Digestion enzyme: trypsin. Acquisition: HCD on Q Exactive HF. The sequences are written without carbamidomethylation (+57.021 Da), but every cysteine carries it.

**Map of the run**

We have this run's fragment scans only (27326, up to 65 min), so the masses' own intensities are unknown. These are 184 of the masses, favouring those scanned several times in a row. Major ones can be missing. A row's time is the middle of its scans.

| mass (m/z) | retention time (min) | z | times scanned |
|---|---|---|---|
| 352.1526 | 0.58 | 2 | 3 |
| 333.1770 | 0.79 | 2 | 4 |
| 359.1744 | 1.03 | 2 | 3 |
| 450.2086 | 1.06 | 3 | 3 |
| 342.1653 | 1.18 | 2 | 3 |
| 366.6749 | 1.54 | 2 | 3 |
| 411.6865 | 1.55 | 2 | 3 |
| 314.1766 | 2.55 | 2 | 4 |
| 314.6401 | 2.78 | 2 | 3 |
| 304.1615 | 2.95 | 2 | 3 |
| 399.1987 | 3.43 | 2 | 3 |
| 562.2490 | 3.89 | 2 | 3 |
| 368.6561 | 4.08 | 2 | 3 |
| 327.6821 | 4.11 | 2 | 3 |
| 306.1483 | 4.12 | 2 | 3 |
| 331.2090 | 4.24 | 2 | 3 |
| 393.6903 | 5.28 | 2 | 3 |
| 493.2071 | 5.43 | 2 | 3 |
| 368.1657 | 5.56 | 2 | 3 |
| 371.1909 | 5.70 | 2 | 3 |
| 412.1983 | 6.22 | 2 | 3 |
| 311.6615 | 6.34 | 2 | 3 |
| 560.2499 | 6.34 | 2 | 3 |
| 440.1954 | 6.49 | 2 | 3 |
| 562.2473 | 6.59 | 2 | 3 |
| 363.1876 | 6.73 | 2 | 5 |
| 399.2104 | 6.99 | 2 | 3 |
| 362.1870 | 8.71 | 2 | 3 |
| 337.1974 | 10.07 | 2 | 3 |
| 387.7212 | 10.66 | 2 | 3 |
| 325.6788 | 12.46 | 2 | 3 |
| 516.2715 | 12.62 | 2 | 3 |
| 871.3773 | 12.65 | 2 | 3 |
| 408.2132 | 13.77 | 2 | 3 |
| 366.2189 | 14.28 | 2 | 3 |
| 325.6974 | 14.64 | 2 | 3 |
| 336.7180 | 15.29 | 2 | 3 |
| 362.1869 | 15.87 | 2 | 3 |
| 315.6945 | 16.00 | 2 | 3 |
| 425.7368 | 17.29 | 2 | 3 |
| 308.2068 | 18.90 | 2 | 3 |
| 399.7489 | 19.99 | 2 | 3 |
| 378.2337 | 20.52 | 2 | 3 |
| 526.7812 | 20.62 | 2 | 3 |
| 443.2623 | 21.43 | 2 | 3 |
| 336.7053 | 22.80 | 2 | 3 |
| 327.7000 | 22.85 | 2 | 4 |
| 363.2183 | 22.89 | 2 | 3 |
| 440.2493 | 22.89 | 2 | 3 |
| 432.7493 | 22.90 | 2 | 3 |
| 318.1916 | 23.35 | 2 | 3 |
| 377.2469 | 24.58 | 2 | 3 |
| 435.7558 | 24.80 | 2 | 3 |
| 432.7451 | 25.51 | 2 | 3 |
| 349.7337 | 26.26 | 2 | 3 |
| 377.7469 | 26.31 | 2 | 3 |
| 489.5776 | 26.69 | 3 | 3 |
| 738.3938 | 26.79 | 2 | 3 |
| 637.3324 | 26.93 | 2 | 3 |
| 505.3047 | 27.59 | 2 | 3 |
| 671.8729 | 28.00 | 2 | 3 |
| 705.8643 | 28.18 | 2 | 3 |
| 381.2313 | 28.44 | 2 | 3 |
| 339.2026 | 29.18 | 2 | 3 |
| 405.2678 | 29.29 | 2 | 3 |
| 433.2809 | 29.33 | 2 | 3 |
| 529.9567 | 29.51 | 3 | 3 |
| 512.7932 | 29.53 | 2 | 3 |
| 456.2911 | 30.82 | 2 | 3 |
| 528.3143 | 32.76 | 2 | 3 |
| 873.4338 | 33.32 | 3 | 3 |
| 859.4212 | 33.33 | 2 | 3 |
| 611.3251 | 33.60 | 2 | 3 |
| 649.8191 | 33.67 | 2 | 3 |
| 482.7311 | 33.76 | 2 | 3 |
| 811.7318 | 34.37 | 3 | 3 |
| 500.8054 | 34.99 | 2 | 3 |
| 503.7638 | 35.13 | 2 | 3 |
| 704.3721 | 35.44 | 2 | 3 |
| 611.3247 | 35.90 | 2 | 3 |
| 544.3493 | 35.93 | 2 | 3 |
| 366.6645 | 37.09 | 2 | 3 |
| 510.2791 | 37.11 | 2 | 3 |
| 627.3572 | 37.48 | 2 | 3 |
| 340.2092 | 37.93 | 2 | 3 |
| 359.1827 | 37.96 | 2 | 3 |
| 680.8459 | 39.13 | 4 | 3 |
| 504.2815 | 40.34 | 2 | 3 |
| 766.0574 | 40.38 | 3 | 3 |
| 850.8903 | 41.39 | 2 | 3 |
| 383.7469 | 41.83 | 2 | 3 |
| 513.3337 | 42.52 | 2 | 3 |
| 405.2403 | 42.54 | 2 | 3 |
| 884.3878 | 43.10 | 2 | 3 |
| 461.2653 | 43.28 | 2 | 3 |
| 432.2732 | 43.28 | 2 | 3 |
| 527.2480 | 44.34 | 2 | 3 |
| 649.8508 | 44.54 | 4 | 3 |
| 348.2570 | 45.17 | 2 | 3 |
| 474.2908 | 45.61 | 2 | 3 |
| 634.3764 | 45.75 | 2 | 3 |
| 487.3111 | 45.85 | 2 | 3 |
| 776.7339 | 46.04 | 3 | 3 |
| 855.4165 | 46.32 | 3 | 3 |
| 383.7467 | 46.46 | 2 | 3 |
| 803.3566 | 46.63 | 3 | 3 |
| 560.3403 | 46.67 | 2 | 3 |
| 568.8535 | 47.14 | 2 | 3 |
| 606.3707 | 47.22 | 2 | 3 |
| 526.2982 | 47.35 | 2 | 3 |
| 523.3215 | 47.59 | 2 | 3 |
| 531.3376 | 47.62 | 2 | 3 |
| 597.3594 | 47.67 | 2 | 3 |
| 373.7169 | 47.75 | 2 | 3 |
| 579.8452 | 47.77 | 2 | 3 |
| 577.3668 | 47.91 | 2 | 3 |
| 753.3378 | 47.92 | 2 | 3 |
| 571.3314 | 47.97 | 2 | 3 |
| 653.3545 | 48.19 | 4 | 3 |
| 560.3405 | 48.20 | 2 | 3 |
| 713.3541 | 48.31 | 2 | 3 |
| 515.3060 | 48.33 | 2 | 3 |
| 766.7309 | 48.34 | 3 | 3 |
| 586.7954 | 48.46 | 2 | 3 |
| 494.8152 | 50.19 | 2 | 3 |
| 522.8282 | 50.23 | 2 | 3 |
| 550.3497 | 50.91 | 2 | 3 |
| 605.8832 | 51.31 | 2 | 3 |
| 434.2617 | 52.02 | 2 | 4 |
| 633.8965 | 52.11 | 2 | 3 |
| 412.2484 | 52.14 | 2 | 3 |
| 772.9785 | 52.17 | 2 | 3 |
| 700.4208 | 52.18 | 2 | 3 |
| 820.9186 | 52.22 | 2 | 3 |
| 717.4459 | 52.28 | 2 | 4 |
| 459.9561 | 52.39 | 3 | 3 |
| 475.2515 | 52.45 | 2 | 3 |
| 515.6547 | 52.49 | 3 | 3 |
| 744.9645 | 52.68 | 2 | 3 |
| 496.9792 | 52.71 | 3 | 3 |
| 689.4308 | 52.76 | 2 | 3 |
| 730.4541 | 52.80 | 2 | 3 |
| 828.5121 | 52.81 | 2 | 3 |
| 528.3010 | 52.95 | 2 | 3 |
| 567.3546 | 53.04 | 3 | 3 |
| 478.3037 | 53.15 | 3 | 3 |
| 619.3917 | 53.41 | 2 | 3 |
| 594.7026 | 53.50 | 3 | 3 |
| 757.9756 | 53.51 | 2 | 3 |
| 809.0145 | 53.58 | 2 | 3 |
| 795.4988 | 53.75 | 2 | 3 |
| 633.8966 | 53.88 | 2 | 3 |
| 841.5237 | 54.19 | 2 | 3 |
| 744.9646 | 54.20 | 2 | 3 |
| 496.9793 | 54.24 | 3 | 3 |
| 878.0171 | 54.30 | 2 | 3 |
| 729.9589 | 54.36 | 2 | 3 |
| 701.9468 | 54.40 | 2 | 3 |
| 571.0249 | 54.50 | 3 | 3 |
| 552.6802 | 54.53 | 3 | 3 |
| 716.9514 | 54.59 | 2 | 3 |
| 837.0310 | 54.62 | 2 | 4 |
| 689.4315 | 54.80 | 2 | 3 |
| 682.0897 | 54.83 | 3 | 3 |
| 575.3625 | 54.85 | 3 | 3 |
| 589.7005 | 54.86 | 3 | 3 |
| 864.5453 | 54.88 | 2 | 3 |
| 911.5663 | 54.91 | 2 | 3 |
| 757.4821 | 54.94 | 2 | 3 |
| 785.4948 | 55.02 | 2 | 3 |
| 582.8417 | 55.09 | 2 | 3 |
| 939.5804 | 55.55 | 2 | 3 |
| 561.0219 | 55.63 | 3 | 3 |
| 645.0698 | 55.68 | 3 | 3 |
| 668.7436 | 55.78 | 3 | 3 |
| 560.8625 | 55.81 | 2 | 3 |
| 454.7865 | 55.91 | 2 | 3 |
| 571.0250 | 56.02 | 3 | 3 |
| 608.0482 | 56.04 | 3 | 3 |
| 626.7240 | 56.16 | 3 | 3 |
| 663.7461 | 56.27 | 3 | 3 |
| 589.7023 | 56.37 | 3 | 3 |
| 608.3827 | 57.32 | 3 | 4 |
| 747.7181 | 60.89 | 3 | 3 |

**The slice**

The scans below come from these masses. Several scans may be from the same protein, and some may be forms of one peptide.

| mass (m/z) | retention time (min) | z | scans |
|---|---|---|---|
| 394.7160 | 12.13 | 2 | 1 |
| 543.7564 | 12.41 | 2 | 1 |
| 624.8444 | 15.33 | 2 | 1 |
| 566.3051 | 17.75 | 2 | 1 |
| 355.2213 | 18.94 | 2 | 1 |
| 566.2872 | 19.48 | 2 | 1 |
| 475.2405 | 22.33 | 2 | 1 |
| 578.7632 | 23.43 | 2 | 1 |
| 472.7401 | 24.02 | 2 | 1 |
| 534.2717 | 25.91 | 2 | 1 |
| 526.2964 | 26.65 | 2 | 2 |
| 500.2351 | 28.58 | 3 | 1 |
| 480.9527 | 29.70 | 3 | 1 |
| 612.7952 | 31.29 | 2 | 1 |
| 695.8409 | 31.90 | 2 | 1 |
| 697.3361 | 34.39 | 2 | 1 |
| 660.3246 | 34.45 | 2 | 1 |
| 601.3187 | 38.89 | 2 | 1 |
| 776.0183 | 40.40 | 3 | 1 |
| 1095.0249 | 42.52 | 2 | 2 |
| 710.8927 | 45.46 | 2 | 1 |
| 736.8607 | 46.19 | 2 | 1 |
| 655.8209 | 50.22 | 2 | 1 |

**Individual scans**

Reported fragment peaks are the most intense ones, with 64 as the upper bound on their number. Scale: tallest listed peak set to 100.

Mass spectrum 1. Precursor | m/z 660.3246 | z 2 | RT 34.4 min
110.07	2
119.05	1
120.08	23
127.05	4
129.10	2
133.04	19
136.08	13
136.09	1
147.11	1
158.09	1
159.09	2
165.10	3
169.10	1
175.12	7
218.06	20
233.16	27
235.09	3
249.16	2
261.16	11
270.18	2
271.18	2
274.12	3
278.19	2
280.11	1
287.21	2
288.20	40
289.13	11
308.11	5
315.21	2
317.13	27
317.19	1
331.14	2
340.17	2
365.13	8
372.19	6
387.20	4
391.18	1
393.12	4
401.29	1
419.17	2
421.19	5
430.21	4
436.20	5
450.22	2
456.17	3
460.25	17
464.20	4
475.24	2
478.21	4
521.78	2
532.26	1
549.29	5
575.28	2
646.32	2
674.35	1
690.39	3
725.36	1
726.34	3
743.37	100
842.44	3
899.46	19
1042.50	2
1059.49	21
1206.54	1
Likeliest peptide: LFCGVPADGDLR [firm]
Annotation:
120.08,imm(F)
133.04,imm(C(cam))
158.09,y1-NH3
169.10,internal PA
175.12,y1
218.06,internal CG
233.16,a2
261.16,b2
271.18,y2-NH3
280.11,internal FC-CO
288.20,y2
308.11,internal FC
317.13,internal CGV
365.13,internal FCG
372.19,y7^2+
421.19,b3
450.22,a4
456.17,internal PADGD
460.25,y4
464.20,internal FCGV
478.21,b4
575.28,y5
646.32,y6
725.36,y7-H2O
726.34,y7-NH3
743.37,y7
842.44,y8
899.46,y9
1059.49,y10

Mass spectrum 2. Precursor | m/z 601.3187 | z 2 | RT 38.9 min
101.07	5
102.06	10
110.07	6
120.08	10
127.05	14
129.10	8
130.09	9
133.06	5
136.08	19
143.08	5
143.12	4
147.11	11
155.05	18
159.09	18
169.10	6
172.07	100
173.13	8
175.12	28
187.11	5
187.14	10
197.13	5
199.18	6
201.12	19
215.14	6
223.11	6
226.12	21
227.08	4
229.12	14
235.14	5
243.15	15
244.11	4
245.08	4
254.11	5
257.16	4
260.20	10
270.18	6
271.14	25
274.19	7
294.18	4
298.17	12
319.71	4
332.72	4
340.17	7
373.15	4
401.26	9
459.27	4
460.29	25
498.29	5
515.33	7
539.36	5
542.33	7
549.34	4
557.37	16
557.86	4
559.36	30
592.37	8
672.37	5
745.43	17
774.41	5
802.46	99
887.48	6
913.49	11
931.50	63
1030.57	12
Likeliest peptide: GNVEGWVSVVR [firm]
Annotation:
102.06,imm(E)
155.05,b2-NH3
159.09,imm(W)
169.10,internal VS-H2O
172.07,b2
175.12,y1
187.11,internal VS
201.12,internal VE-CO
229.12,internal VE
243.15,a3
244.11,internal GW
254.11,b3-NH3
257.16,y2-NH3
271.14,b3
274.19,y2
373.15,internal EGW
460.29,y4
542.33,y5-NH3
559.36,y5
745.43,y6
802.46,y7
913.49,y8-H2O
931.50,y8
1030.57,y9

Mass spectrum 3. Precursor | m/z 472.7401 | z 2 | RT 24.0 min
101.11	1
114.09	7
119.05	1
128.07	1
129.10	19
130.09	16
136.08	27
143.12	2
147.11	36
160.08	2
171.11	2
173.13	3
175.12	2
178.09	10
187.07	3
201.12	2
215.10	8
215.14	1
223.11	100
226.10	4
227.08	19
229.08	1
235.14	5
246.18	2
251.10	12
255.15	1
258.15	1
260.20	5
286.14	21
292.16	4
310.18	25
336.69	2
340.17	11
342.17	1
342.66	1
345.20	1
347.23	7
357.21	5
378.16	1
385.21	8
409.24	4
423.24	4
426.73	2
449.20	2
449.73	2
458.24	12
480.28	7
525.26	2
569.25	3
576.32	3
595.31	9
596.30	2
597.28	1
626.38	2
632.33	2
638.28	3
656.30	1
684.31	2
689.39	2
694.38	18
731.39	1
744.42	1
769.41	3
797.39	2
Likeliest peptide: SYVDAVYK [firm]
Annotation:
101.11,imm(K)
129.10,y1-H2O
130.09,y1-NH3
136.08,imm(Y)
143.12,internal AV-CO
147.11,y1
171.11,internal AV
187.07,internal DA
215.10,internal VD
223.11,a2
251.10,b2
286.14,internal VDA
292.16,y2-H2O
310.18,y2
378.16,internal YVD
385.21,internal VDAV
409.24,y3
480.28,y4
595.31,y5
694.38,y6

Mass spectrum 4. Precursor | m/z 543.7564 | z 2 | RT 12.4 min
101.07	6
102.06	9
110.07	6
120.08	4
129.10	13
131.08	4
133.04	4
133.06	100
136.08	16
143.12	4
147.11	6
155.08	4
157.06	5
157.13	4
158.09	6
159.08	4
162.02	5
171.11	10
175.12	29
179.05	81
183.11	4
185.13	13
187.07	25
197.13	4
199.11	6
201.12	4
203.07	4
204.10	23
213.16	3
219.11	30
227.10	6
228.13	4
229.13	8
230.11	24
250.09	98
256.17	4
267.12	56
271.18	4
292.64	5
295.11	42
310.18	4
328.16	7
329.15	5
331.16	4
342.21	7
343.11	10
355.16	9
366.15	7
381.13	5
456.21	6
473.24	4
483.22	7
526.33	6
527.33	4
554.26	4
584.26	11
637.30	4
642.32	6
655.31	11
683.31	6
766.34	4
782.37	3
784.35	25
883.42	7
Likeliest peptide: TPEQQAEVAN [firm]
Annotation:
101.07,imm(Q)
102.06,imm(E)
133.06,y1
171.11,a2
187.07,y2-NH3
199.11,b2
204.10,y2
328.16,b3
329.15,internal QAE
355.16,internal PEQ
456.21,b4
483.22,internal PEQQ
554.26,internal PEQQA
584.26,b5
637.30,b6-H2O
655.31,b6
766.34,b7-H2O
784.35,b7
883.42,b8

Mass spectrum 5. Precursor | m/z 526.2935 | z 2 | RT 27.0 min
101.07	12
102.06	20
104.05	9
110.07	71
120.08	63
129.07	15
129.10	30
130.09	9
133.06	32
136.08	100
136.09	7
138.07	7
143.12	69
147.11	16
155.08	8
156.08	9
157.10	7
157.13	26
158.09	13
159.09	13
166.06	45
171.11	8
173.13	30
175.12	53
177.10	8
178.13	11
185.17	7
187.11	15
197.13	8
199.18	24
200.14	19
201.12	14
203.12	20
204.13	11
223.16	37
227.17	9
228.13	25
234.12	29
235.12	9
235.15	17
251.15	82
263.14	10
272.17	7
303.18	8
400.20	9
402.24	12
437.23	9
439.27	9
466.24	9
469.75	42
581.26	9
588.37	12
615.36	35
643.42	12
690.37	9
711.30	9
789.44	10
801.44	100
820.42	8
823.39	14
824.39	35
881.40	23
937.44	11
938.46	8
Likeliest peptide: LHWNVVGAR [firm]
Annotation:
110.07,imm(H)
158.09,y1-NH3
159.09,imm(W)
175.12,y1
223.16,a2
228.13,internal VGA
251.15,b2
303.18,y3
400.20,internal WNV
402.24,y4
437.23,b3
469.75,y8^2+
615.36,y6
801.44,y7

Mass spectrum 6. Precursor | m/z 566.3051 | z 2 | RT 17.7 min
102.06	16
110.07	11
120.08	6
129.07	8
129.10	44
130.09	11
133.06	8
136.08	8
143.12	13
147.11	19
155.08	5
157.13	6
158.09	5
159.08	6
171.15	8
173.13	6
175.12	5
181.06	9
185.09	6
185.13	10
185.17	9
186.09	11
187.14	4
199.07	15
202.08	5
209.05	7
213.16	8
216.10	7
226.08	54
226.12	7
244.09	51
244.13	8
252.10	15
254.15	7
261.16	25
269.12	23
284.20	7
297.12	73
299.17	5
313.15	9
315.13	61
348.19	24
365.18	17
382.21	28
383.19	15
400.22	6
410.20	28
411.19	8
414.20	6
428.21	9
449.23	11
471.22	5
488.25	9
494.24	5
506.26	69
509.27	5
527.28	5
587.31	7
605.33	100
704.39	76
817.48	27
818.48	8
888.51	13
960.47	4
Likeliest peptide: ENALVVGTSNK [firm]
Annotation:
102.06,a1
129.10,y1-H2O
130.09,y1-NH3
147.11,y1
157.13,internal AL-CO
158.09,internal NA-CO
159.08,internal GT
185.13,internal AL
185.17,internal LV-CO
186.09,internal NA
202.08,internal SN
213.16,internal LV
216.10,a2
226.08,b2-H2O
244.09,b2
244.13,y2-NH3
261.16,y2
284.20,internal ALV
297.12,b3-H2O
299.17,internal NAL
315.13,b3
348.19,y3
400.22,a4
410.20,b4-H2O
411.19,b4-NH3
428.21,b4
449.23,y4
488.25,y5-H2O
506.26,y5
509.27,b5-H2O
527.28,b5
587.31,y6-H2O
605.33,y6
704.39,y7
817.48,y8
888.51,y9

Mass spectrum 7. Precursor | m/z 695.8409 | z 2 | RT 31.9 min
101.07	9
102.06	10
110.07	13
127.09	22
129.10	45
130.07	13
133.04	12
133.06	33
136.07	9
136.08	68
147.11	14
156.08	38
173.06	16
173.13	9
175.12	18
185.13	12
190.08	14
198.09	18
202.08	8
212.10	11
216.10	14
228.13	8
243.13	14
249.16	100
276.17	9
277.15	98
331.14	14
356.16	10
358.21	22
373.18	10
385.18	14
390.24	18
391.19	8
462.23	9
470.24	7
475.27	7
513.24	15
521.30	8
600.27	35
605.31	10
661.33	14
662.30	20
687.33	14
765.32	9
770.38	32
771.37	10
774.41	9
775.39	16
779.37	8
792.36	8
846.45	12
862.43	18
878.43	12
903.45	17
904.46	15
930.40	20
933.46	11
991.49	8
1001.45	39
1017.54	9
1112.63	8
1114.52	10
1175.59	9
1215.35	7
Likeliest peptide: LYIACGISGATQH [firm]
Annotation:
101.07,imm(Q)
110.07,imm(H)
133.04,imm(C(cam))
136.08,imm(Y)
156.08,y1
185.13,internal IA
198.09,internal SGA-H2O
216.10,internal SGA
249.16,a2
277.15,b2
331.14,internal CGI
385.18,y3
390.24,b3
513.24,y5
600.27,y6
687.33,precursor-NH3^2+
770.38,y8
878.43,b8
930.40,y9
1001.45,y10
1114.52,y11

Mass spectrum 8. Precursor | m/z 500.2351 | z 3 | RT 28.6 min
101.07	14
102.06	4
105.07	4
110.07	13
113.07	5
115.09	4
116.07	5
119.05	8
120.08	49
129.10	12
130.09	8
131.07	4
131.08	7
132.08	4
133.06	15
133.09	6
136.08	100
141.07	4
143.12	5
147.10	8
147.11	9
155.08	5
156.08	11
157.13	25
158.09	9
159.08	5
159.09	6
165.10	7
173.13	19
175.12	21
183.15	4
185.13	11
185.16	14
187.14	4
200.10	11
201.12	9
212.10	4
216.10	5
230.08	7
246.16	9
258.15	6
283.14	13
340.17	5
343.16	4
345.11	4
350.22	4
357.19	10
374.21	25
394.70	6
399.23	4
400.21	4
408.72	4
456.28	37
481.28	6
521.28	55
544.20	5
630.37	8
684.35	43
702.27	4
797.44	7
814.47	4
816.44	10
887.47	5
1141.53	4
Likeliest peptide: GTAQNDDIYFQAR [firm]
Annotation:
101.07,imm(Q)
120.08,imm(F)
131.08,a2
136.08,imm(Y)
141.07,b2-H2O
158.09,y1-NH3
159.08,b2
175.12,y1
200.10,internal AQ
212.10,b3-H2O
230.08,internal ND
246.16,y2
340.17,b4-H2O
345.11,internal NDD
357.19,y3-NH3
374.21,y3
521.28,y4
684.35,y5
702.27,b7
797.44,y6
1141.53,y9

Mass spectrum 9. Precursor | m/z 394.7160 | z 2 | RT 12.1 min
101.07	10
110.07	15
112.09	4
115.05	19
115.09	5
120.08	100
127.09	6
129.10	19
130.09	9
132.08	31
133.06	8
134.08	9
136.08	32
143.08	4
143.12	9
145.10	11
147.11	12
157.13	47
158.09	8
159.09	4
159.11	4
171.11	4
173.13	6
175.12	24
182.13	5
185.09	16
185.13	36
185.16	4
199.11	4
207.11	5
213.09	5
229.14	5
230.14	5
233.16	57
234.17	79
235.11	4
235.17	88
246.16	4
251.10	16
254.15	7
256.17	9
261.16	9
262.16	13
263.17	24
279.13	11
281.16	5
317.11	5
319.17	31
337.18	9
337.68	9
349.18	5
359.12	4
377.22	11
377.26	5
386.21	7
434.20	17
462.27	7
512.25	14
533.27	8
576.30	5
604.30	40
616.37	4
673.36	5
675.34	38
Likeliest peptide: IAAVDSGR [firm]
Annotation:
112.09,imm(R-NH3)
157.13,a2
158.09,y1-NH3
175.12,y1
185.13,b2
256.17,b3
319.17,y3
434.20,y4
533.27,y5
604.30,y6
675.34,y7

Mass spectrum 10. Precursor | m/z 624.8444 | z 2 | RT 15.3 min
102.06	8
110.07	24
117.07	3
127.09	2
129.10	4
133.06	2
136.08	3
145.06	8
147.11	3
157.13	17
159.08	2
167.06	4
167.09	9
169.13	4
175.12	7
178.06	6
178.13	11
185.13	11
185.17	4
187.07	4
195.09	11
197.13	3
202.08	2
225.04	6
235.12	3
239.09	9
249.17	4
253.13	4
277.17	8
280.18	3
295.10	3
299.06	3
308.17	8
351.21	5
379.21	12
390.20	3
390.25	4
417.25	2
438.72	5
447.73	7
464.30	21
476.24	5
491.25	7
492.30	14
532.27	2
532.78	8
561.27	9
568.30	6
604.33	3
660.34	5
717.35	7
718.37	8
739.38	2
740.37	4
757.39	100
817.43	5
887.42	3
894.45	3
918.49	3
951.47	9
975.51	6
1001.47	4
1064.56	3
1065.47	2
Likeliest peptide: IALGHPVGASGNR [firm]
Annotation:
110.07,imm(H)
117.07,internal SG-CO
145.06,internal SG
157.13,a2
159.08,internal AS
167.09,internal GH-CO
169.13,internal PV-CO
175.12,y1
185.13,b2
195.09,internal GH
197.13,internal PV
235.12,internal HP
308.17,internal LGH
379.21,y8^2+
438.72,y9-H2O^2+
447.73,y9^2+
464.30,a5
476.24,y10^2+
492.30,b5
532.78,y11^2+
561.27,y6
568.30,y12^2+
660.34,y7
739.38,y8-H2O
740.37,y8-NH3
757.39,y8
894.45,y9
951.47,y10
1064.56,y11

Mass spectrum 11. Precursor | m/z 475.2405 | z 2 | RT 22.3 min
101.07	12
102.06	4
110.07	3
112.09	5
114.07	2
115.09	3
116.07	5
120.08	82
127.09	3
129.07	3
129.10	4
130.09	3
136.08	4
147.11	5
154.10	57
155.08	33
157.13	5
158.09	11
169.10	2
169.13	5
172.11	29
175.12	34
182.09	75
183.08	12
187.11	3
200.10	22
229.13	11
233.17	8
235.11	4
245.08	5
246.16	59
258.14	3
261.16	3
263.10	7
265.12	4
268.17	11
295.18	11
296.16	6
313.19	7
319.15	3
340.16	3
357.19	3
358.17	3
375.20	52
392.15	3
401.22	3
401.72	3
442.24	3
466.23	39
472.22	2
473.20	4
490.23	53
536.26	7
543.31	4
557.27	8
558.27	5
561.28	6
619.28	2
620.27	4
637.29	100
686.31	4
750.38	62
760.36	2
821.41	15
Likeliest peptide: QAIFDEAR [firm]
Annotation:
101.07,a1
102.06,imm(E)
112.09,imm(R-NH3)
120.08,imm(F)
158.09,y1-NH3
172.11,a2
175.12,y1
182.09,b2-H2O
183.08,b2-NH3
200.10,b2
229.13,y2-NH3
233.17,internal IF-CO
235.11,internal FD-CO
245.08,internal DE
246.16,y2
261.16,internal IF
263.10,internal FD
295.18,b3-H2O
296.16,b3-NH3
313.19,b3
319.15,y5^2+
357.19,y3-H2O
358.17,y3-NH3
375.20,y3
392.15,internal FDE
442.24,b4-H2O
466.23,precursor-H2O^2+
472.22,y4-H2O
473.20,y4-NH3
490.23,y4
557.27,b5-H2O
619.28,y5-H2O
620.27,y5-NH3
637.29,y5
686.31,b6-H2O
750.38,y6
821.41,y7

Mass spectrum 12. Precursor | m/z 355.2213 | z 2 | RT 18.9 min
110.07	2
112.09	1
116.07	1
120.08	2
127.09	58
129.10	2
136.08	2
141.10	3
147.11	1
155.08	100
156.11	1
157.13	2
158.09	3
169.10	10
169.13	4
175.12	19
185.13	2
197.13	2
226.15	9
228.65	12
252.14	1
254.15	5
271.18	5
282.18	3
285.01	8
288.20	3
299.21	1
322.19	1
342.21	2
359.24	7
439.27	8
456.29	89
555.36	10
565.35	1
Likeliest peptide: GPVPAIR [firm]
Annotation:
112.09,imm(R-NH3)
127.09,a2
141.10,internal PA-CO
155.08,b2
157.13,internal AI-CO
158.09,y1-NH3
169.10,internal PA
169.13,internal PV-CO
175.12,y1
185.13,internal AI
197.13,internal PV
226.15,a3
228.65,y4^2+
254.15,b3
271.18,y2-NH3
282.18,internal PAI
288.20,y2
342.21,y3-NH3
359.24,y3
439.27,y4-NH3
456.29,y4
555.36,y5

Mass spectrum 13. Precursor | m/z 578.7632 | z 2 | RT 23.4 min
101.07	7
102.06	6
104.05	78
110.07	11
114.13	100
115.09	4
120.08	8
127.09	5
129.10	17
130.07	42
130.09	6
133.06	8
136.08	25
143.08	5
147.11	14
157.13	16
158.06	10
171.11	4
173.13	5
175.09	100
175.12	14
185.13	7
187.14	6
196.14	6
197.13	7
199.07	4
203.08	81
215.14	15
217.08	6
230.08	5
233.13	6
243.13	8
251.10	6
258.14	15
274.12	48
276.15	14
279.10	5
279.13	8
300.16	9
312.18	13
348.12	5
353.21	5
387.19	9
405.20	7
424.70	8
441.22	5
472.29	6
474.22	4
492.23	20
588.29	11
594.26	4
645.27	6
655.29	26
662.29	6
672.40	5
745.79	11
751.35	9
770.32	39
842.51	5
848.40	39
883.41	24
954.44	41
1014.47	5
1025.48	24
Likeliest peptide: MAALDYSEEK [firm]
Annotation:
102.06,imm(E)
104.05,imm(M)
115.09,internal AA-CO
129.10,y1-H2O
130.09,y1-NH3
136.08,imm(Y)
143.08,internal AA
147.11,y1
157.13,internal AL-CO
175.09,a2
185.13,internal AL
199.07,internal SE-H2O
203.08,b2
217.08,internal SE
251.10,internal YS
258.14,y2-H2O
274.12,b3
276.15,y2
279.10,internal DY
300.16,internal ALD
387.19,y3-H2O
405.20,y3
474.22,y4-H2O
492.23,y4
655.29,y5
770.32,y6
883.41,y7
954.44,y8
1025.48,y9

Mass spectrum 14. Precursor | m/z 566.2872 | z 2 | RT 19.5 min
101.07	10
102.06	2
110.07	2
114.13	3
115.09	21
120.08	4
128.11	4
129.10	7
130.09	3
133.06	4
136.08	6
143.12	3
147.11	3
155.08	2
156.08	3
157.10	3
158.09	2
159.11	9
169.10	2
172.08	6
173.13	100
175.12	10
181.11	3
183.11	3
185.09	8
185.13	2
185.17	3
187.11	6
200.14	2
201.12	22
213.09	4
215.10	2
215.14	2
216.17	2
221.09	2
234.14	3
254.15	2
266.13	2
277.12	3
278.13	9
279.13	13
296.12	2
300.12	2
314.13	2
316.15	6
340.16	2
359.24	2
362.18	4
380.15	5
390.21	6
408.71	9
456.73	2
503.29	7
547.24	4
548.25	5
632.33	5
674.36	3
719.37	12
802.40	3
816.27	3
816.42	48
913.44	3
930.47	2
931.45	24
Likeliest peptide: TVDPSELSQR [firm]
Annotation:
101.07,imm(Q)
102.06,imm(E)
157.10,internal PS-CO
158.09,y1-NH3
173.13,a2
175.12,y1
183.11,b2-H2O
185.09,internal PS
187.11,internal VD-CO
201.12,b2
213.09,internal DP
215.10,internal VD
296.12,internal PSE-H2O
300.12,internal DPS
314.13,internal PSE
316.15,b3
390.21,y3
408.71,y7^2+
503.29,y4
632.33,y5
719.37,y6
816.42,y7
913.44,y8-H2O
931.45,y8

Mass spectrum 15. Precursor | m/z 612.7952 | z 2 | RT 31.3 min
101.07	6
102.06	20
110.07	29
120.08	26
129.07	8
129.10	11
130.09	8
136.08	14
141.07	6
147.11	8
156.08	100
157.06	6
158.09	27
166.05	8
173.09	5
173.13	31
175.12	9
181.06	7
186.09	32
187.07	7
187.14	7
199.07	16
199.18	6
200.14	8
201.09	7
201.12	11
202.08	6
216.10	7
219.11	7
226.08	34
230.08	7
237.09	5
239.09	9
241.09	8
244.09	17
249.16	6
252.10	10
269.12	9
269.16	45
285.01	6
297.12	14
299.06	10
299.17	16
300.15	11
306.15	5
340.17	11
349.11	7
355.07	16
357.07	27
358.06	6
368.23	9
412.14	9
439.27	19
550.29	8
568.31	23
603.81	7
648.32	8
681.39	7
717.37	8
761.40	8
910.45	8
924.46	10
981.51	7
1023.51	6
Likeliest peptide: ENADNIEAVIH [firm]
Annotation:
102.06,a1
110.07,imm(H)
156.08,y1
158.09,internal NA-CO
173.09,internal EA-CO
186.09,internal NA
187.07,internal AD
201.09,internal EA
202.08,internal DN-CO
216.10,a2
226.08,b2-H2O
230.08,internal DN
244.09,b2
269.16,y2
297.12,b3-H2O
300.15,internal EAV
368.23,y3
412.14,b4-H2O
439.27,y4
550.29,y5-H2O
568.31,y5
681.39,y6
910.45,y8
981.51,y9

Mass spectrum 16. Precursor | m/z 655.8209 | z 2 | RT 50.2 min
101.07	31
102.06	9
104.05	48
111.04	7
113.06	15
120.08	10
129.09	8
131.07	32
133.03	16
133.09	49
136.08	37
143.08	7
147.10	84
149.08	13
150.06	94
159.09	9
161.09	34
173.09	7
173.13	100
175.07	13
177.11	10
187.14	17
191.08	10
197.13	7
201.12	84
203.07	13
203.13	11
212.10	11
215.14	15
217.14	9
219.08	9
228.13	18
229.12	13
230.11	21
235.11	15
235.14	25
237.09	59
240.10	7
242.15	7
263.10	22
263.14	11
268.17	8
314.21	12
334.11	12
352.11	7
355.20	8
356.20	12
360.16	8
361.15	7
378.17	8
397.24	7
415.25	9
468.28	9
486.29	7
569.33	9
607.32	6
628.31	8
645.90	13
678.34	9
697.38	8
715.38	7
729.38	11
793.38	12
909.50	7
Likeliest peptide: TVITATQMLDSM [firm]
Annotation:
101.07,imm(Q)
104.05,imm(M)
150.06,y1
173.13,a2
201.12,b2
219.08,y2-H2O
237.09,y2
314.21,b3
334.11,y3-H2O
352.11,y3
360.16,internal MLD
361.15,internal TQM
397.24,b4-H2O
415.25,b4
468.28,b5-H2O
486.29,b5
569.33,b6-H2O
697.38,b7-H2O

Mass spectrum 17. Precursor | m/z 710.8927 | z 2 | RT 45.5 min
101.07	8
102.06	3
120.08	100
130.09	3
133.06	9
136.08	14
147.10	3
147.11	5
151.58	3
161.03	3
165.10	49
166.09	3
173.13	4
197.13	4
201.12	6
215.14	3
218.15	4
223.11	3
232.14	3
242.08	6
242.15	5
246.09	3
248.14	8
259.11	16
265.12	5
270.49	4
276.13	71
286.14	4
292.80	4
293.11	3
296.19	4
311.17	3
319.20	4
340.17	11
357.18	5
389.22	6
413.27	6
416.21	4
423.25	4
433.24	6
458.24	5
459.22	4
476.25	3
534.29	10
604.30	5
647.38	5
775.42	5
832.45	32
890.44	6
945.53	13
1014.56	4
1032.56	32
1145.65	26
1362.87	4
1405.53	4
Likeliest peptide: FQLSLGQLTNTAK [firm]
Annotation:
101.07,imm(Q)
120.08,imm(F)
130.09,y1-NH3
147.11,y1
197.13,internal LT-H2O
201.12,y2-NH3
215.14,internal LT
218.15,y2
242.15,internal QL
248.14,a2
259.11,b2-NH3
276.13,b2
319.20,y3
389.22,b3
416.21,y4-NH3
433.24,y4
458.24,b4-H2O
459.22,b4-NH3
476.25,b4
534.29,y5
647.38,y6
775.42,y7
832.45,y8
945.53,y9
1014.56,y10-H2O
1032.56,y10
1145.65,y11

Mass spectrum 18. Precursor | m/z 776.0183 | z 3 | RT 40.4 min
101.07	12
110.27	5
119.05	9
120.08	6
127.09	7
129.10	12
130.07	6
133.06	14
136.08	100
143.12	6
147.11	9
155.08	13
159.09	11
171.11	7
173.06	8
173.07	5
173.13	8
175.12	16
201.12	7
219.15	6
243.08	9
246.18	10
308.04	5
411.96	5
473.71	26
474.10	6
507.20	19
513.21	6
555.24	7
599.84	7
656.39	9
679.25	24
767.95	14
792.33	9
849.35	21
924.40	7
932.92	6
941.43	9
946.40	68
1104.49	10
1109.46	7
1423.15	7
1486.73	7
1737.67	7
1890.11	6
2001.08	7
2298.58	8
Likeliest peptide: IDQGLNENGYIYPGLGDCGDR [good]
Annotation:
101.07,imm(Q)
127.09,internal PG-CO
136.08,imm(Y)
143.12,internal GL-CO
155.08,internal PG
171.11,internal GL
173.06,internal GD
175.12,y1
201.12,a2
473.71,y9^2+
507.20,y4
555.24,y10^2+
679.25,y6
792.33,y7
849.35,y8
924.40,b9-NH3
941.43,b9
946.40,y9
1104.49,b10
1109.46,y10

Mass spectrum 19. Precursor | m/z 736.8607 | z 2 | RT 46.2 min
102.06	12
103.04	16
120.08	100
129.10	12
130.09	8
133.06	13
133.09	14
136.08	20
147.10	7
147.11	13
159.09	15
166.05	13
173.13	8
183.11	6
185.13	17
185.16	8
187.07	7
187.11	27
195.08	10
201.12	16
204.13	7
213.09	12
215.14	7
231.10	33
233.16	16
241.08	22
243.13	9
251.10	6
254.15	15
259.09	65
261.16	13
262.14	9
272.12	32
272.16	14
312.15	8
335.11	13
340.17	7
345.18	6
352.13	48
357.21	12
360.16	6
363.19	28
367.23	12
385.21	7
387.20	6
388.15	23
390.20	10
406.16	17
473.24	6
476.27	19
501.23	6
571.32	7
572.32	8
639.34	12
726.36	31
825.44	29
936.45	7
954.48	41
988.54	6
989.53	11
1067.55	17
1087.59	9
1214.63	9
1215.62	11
Likeliest peptide: EEFLEVSYLTDK [firm]
Annotation:
102.06,a1
120.08,imm(F)
129.10,y1-H2O
130.09,y1-NH3
136.08,imm(Y)
147.11,y1
187.11,internal VS
215.14,internal LT
231.10,a2
233.16,internal FL-CO
241.08,b2-H2O
243.13,internal LE
251.10,internal SY
259.09,b2
261.16,internal FL
262.14,y2
345.18,y3-H2O
363.19,y3
388.15,b3-H2O
390.20,internal EFL
406.16,b3
476.27,y4
501.23,b4-H2O
639.34,y5
726.36,y6
825.44,y7
936.45,y8-H2O
954.48,y8
1067.55,y9
1214.63,y10
1215.62,y10 iso1

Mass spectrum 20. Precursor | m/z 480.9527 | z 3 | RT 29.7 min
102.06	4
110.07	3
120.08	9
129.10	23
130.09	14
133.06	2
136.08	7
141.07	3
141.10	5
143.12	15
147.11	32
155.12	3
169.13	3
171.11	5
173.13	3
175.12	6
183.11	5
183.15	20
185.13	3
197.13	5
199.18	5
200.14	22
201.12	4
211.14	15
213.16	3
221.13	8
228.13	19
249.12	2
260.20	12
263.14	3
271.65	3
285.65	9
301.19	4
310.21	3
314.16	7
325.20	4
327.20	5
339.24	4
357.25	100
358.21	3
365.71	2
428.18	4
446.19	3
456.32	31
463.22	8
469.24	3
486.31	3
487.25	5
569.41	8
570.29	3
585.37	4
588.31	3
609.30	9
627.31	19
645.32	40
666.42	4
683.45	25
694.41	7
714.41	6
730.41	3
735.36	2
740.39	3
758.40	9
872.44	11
Likeliest peptide: KATEGTGINIVPLK [firm]
Annotation:
102.06,imm(E)
129.10,y1-H2O
130.09,y1-NH3
143.12,internal GI-CO
147.11,y1
169.13,internal VP-CO
171.11,internal GI
183.11,b2-NH3
183.15,internal PL-CO
197.13,internal VP
200.14,b2
211.14,internal PL
213.16,internal IV
228.13,internal IN
260.20,y2
285.65,b6-H2O^2+
301.19,b3
310.21,internal IVP
314.16,b7-H2O^2+
327.20,internal NIV
339.24,y3-H2O
357.25,y3
456.32,y4
469.24,b5-H2O
487.25,b5
569.41,y5
570.29,b6-H2O
627.31,b7-H2O
645.32,b7
666.42,y6-NH3
683.45,y6
730.41,a8
740.39,b8-H2O
758.40,b8
872.44,b9

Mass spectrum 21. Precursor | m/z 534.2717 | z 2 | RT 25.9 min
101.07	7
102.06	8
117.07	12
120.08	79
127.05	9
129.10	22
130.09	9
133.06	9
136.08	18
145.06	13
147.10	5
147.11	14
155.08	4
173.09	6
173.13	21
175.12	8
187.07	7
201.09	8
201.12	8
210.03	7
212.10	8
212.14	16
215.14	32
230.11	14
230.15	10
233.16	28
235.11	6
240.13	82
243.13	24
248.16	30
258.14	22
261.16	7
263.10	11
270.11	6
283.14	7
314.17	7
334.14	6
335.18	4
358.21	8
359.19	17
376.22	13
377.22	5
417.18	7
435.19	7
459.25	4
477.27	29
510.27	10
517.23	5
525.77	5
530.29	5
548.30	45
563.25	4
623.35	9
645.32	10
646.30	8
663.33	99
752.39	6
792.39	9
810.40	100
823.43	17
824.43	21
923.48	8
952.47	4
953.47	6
Likeliest peptide: GSLFDATQTK [firm]
Annotation:
101.07,imm(Q)
117.07,a2
120.08,imm(F)
127.05,b2-H2O
129.10,y1-H2O
130.09,y1-NH3
145.06,b2
147.11,y1
155.08,internal AT-H2O
173.09,internal AT
173.13,internal SL-CO
187.07,internal DA
201.12,internal SL
212.10,internal TQ-H2O
230.11,internal TQ
230.15,a3
233.16,internal LF-CO
235.11,internal FD-CO
240.13,b3-H2O
248.16,y2
258.14,b3
261.16,internal LF
263.10,internal FD
334.14,internal FDA
358.21,y3-H2O
359.19,y3-NH3
376.22,y3
435.19,internal FDAT
459.25,y4-H2O
477.27,y4
530.29,y5-H2O
548.30,y5
645.32,y6-H2O
646.30,y6-NH3
663.33,y6
792.39,y7-H2O
810.40,y7
923.48,y8

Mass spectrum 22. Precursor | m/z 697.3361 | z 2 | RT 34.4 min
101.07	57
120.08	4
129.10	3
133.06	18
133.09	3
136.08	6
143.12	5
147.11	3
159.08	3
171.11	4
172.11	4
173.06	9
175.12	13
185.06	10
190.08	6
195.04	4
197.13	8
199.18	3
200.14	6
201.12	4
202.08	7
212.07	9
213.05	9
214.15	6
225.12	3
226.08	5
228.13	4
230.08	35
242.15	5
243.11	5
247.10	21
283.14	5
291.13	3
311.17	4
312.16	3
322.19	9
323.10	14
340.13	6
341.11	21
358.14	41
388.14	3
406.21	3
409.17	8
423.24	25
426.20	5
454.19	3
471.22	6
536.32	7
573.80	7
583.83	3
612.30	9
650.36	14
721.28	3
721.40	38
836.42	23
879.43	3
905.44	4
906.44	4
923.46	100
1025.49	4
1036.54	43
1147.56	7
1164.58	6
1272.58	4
Likeliest peptide: DNQLSDANITFR [firm]
Annotation:
101.07,imm(Q)
120.08,imm(F)
175.12,y1
200.14,internal NI-CO
201.12,internal LS
202.08,a2
212.07,b2-H2O
213.05,b2-NH3
214.15,internal QL-CO
228.13,internal NI
230.08,b2
242.15,internal QL
243.11,internal NQ
322.19,y2
340.13,b3-H2O
341.11,b3-NH3
358.14,b3
388.14,internal SDAN
406.21,y3-NH3
423.24,y3
454.19,b4-NH3
471.22,b4
536.32,y4
573.80,y10-H2O^2+
650.36,y5
721.40,y6
836.42,y7
905.44,y8-H2O
906.44,y8-NH3
923.46,y8
1036.54,y9
1147.56,y10-NH3

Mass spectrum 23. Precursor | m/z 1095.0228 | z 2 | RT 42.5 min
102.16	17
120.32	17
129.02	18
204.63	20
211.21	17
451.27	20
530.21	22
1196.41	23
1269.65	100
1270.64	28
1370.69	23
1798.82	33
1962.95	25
Likeliest peptide: LYNPDSETPVYISSGDYIR [tentative]
Annotation:
451.27,y3
530.21,internal PDSET
1269.65,y11
1370.69,y12
1798.82,y16

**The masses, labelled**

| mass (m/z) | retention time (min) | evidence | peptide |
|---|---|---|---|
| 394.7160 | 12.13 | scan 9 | IAAVDSGR |
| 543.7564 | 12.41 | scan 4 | TPEQQAEVAN |
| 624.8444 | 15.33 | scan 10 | IALGHPVGASGNR |
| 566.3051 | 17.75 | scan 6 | ENALVVGTSNK |
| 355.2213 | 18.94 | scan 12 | GPVPAIR |
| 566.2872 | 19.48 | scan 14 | TVDPSELSQR |
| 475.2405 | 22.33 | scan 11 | QAIFDEAR |
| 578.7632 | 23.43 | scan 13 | MAALDYSEEK |
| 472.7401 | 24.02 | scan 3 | SYVDAVYK |
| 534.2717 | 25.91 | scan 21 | GSLFDATQTK |
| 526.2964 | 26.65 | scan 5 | LHWNVVGAR |
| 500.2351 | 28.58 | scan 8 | GTAQNDDIYFQAR |
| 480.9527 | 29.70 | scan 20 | KATEGTGINIVPLK |
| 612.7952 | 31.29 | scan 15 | ENADNIEAVIH |
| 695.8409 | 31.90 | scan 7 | LYIACGISGATQH |
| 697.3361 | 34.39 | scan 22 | DNQLSDANITFR |
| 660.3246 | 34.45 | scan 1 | LFCGVPADGDLR |
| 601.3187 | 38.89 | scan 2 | GNVEGWVSVVR |
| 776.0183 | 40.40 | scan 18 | IDQGLNENGYIYPGLGDCGDR |
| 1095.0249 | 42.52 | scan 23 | LYNPDSETPVYISSGDYIR (uncertain) |
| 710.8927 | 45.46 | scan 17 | FQLSLGQLTNTAK |
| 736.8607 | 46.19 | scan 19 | EEFLEVSYLTDK |
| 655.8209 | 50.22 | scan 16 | TVITATQMLDSM |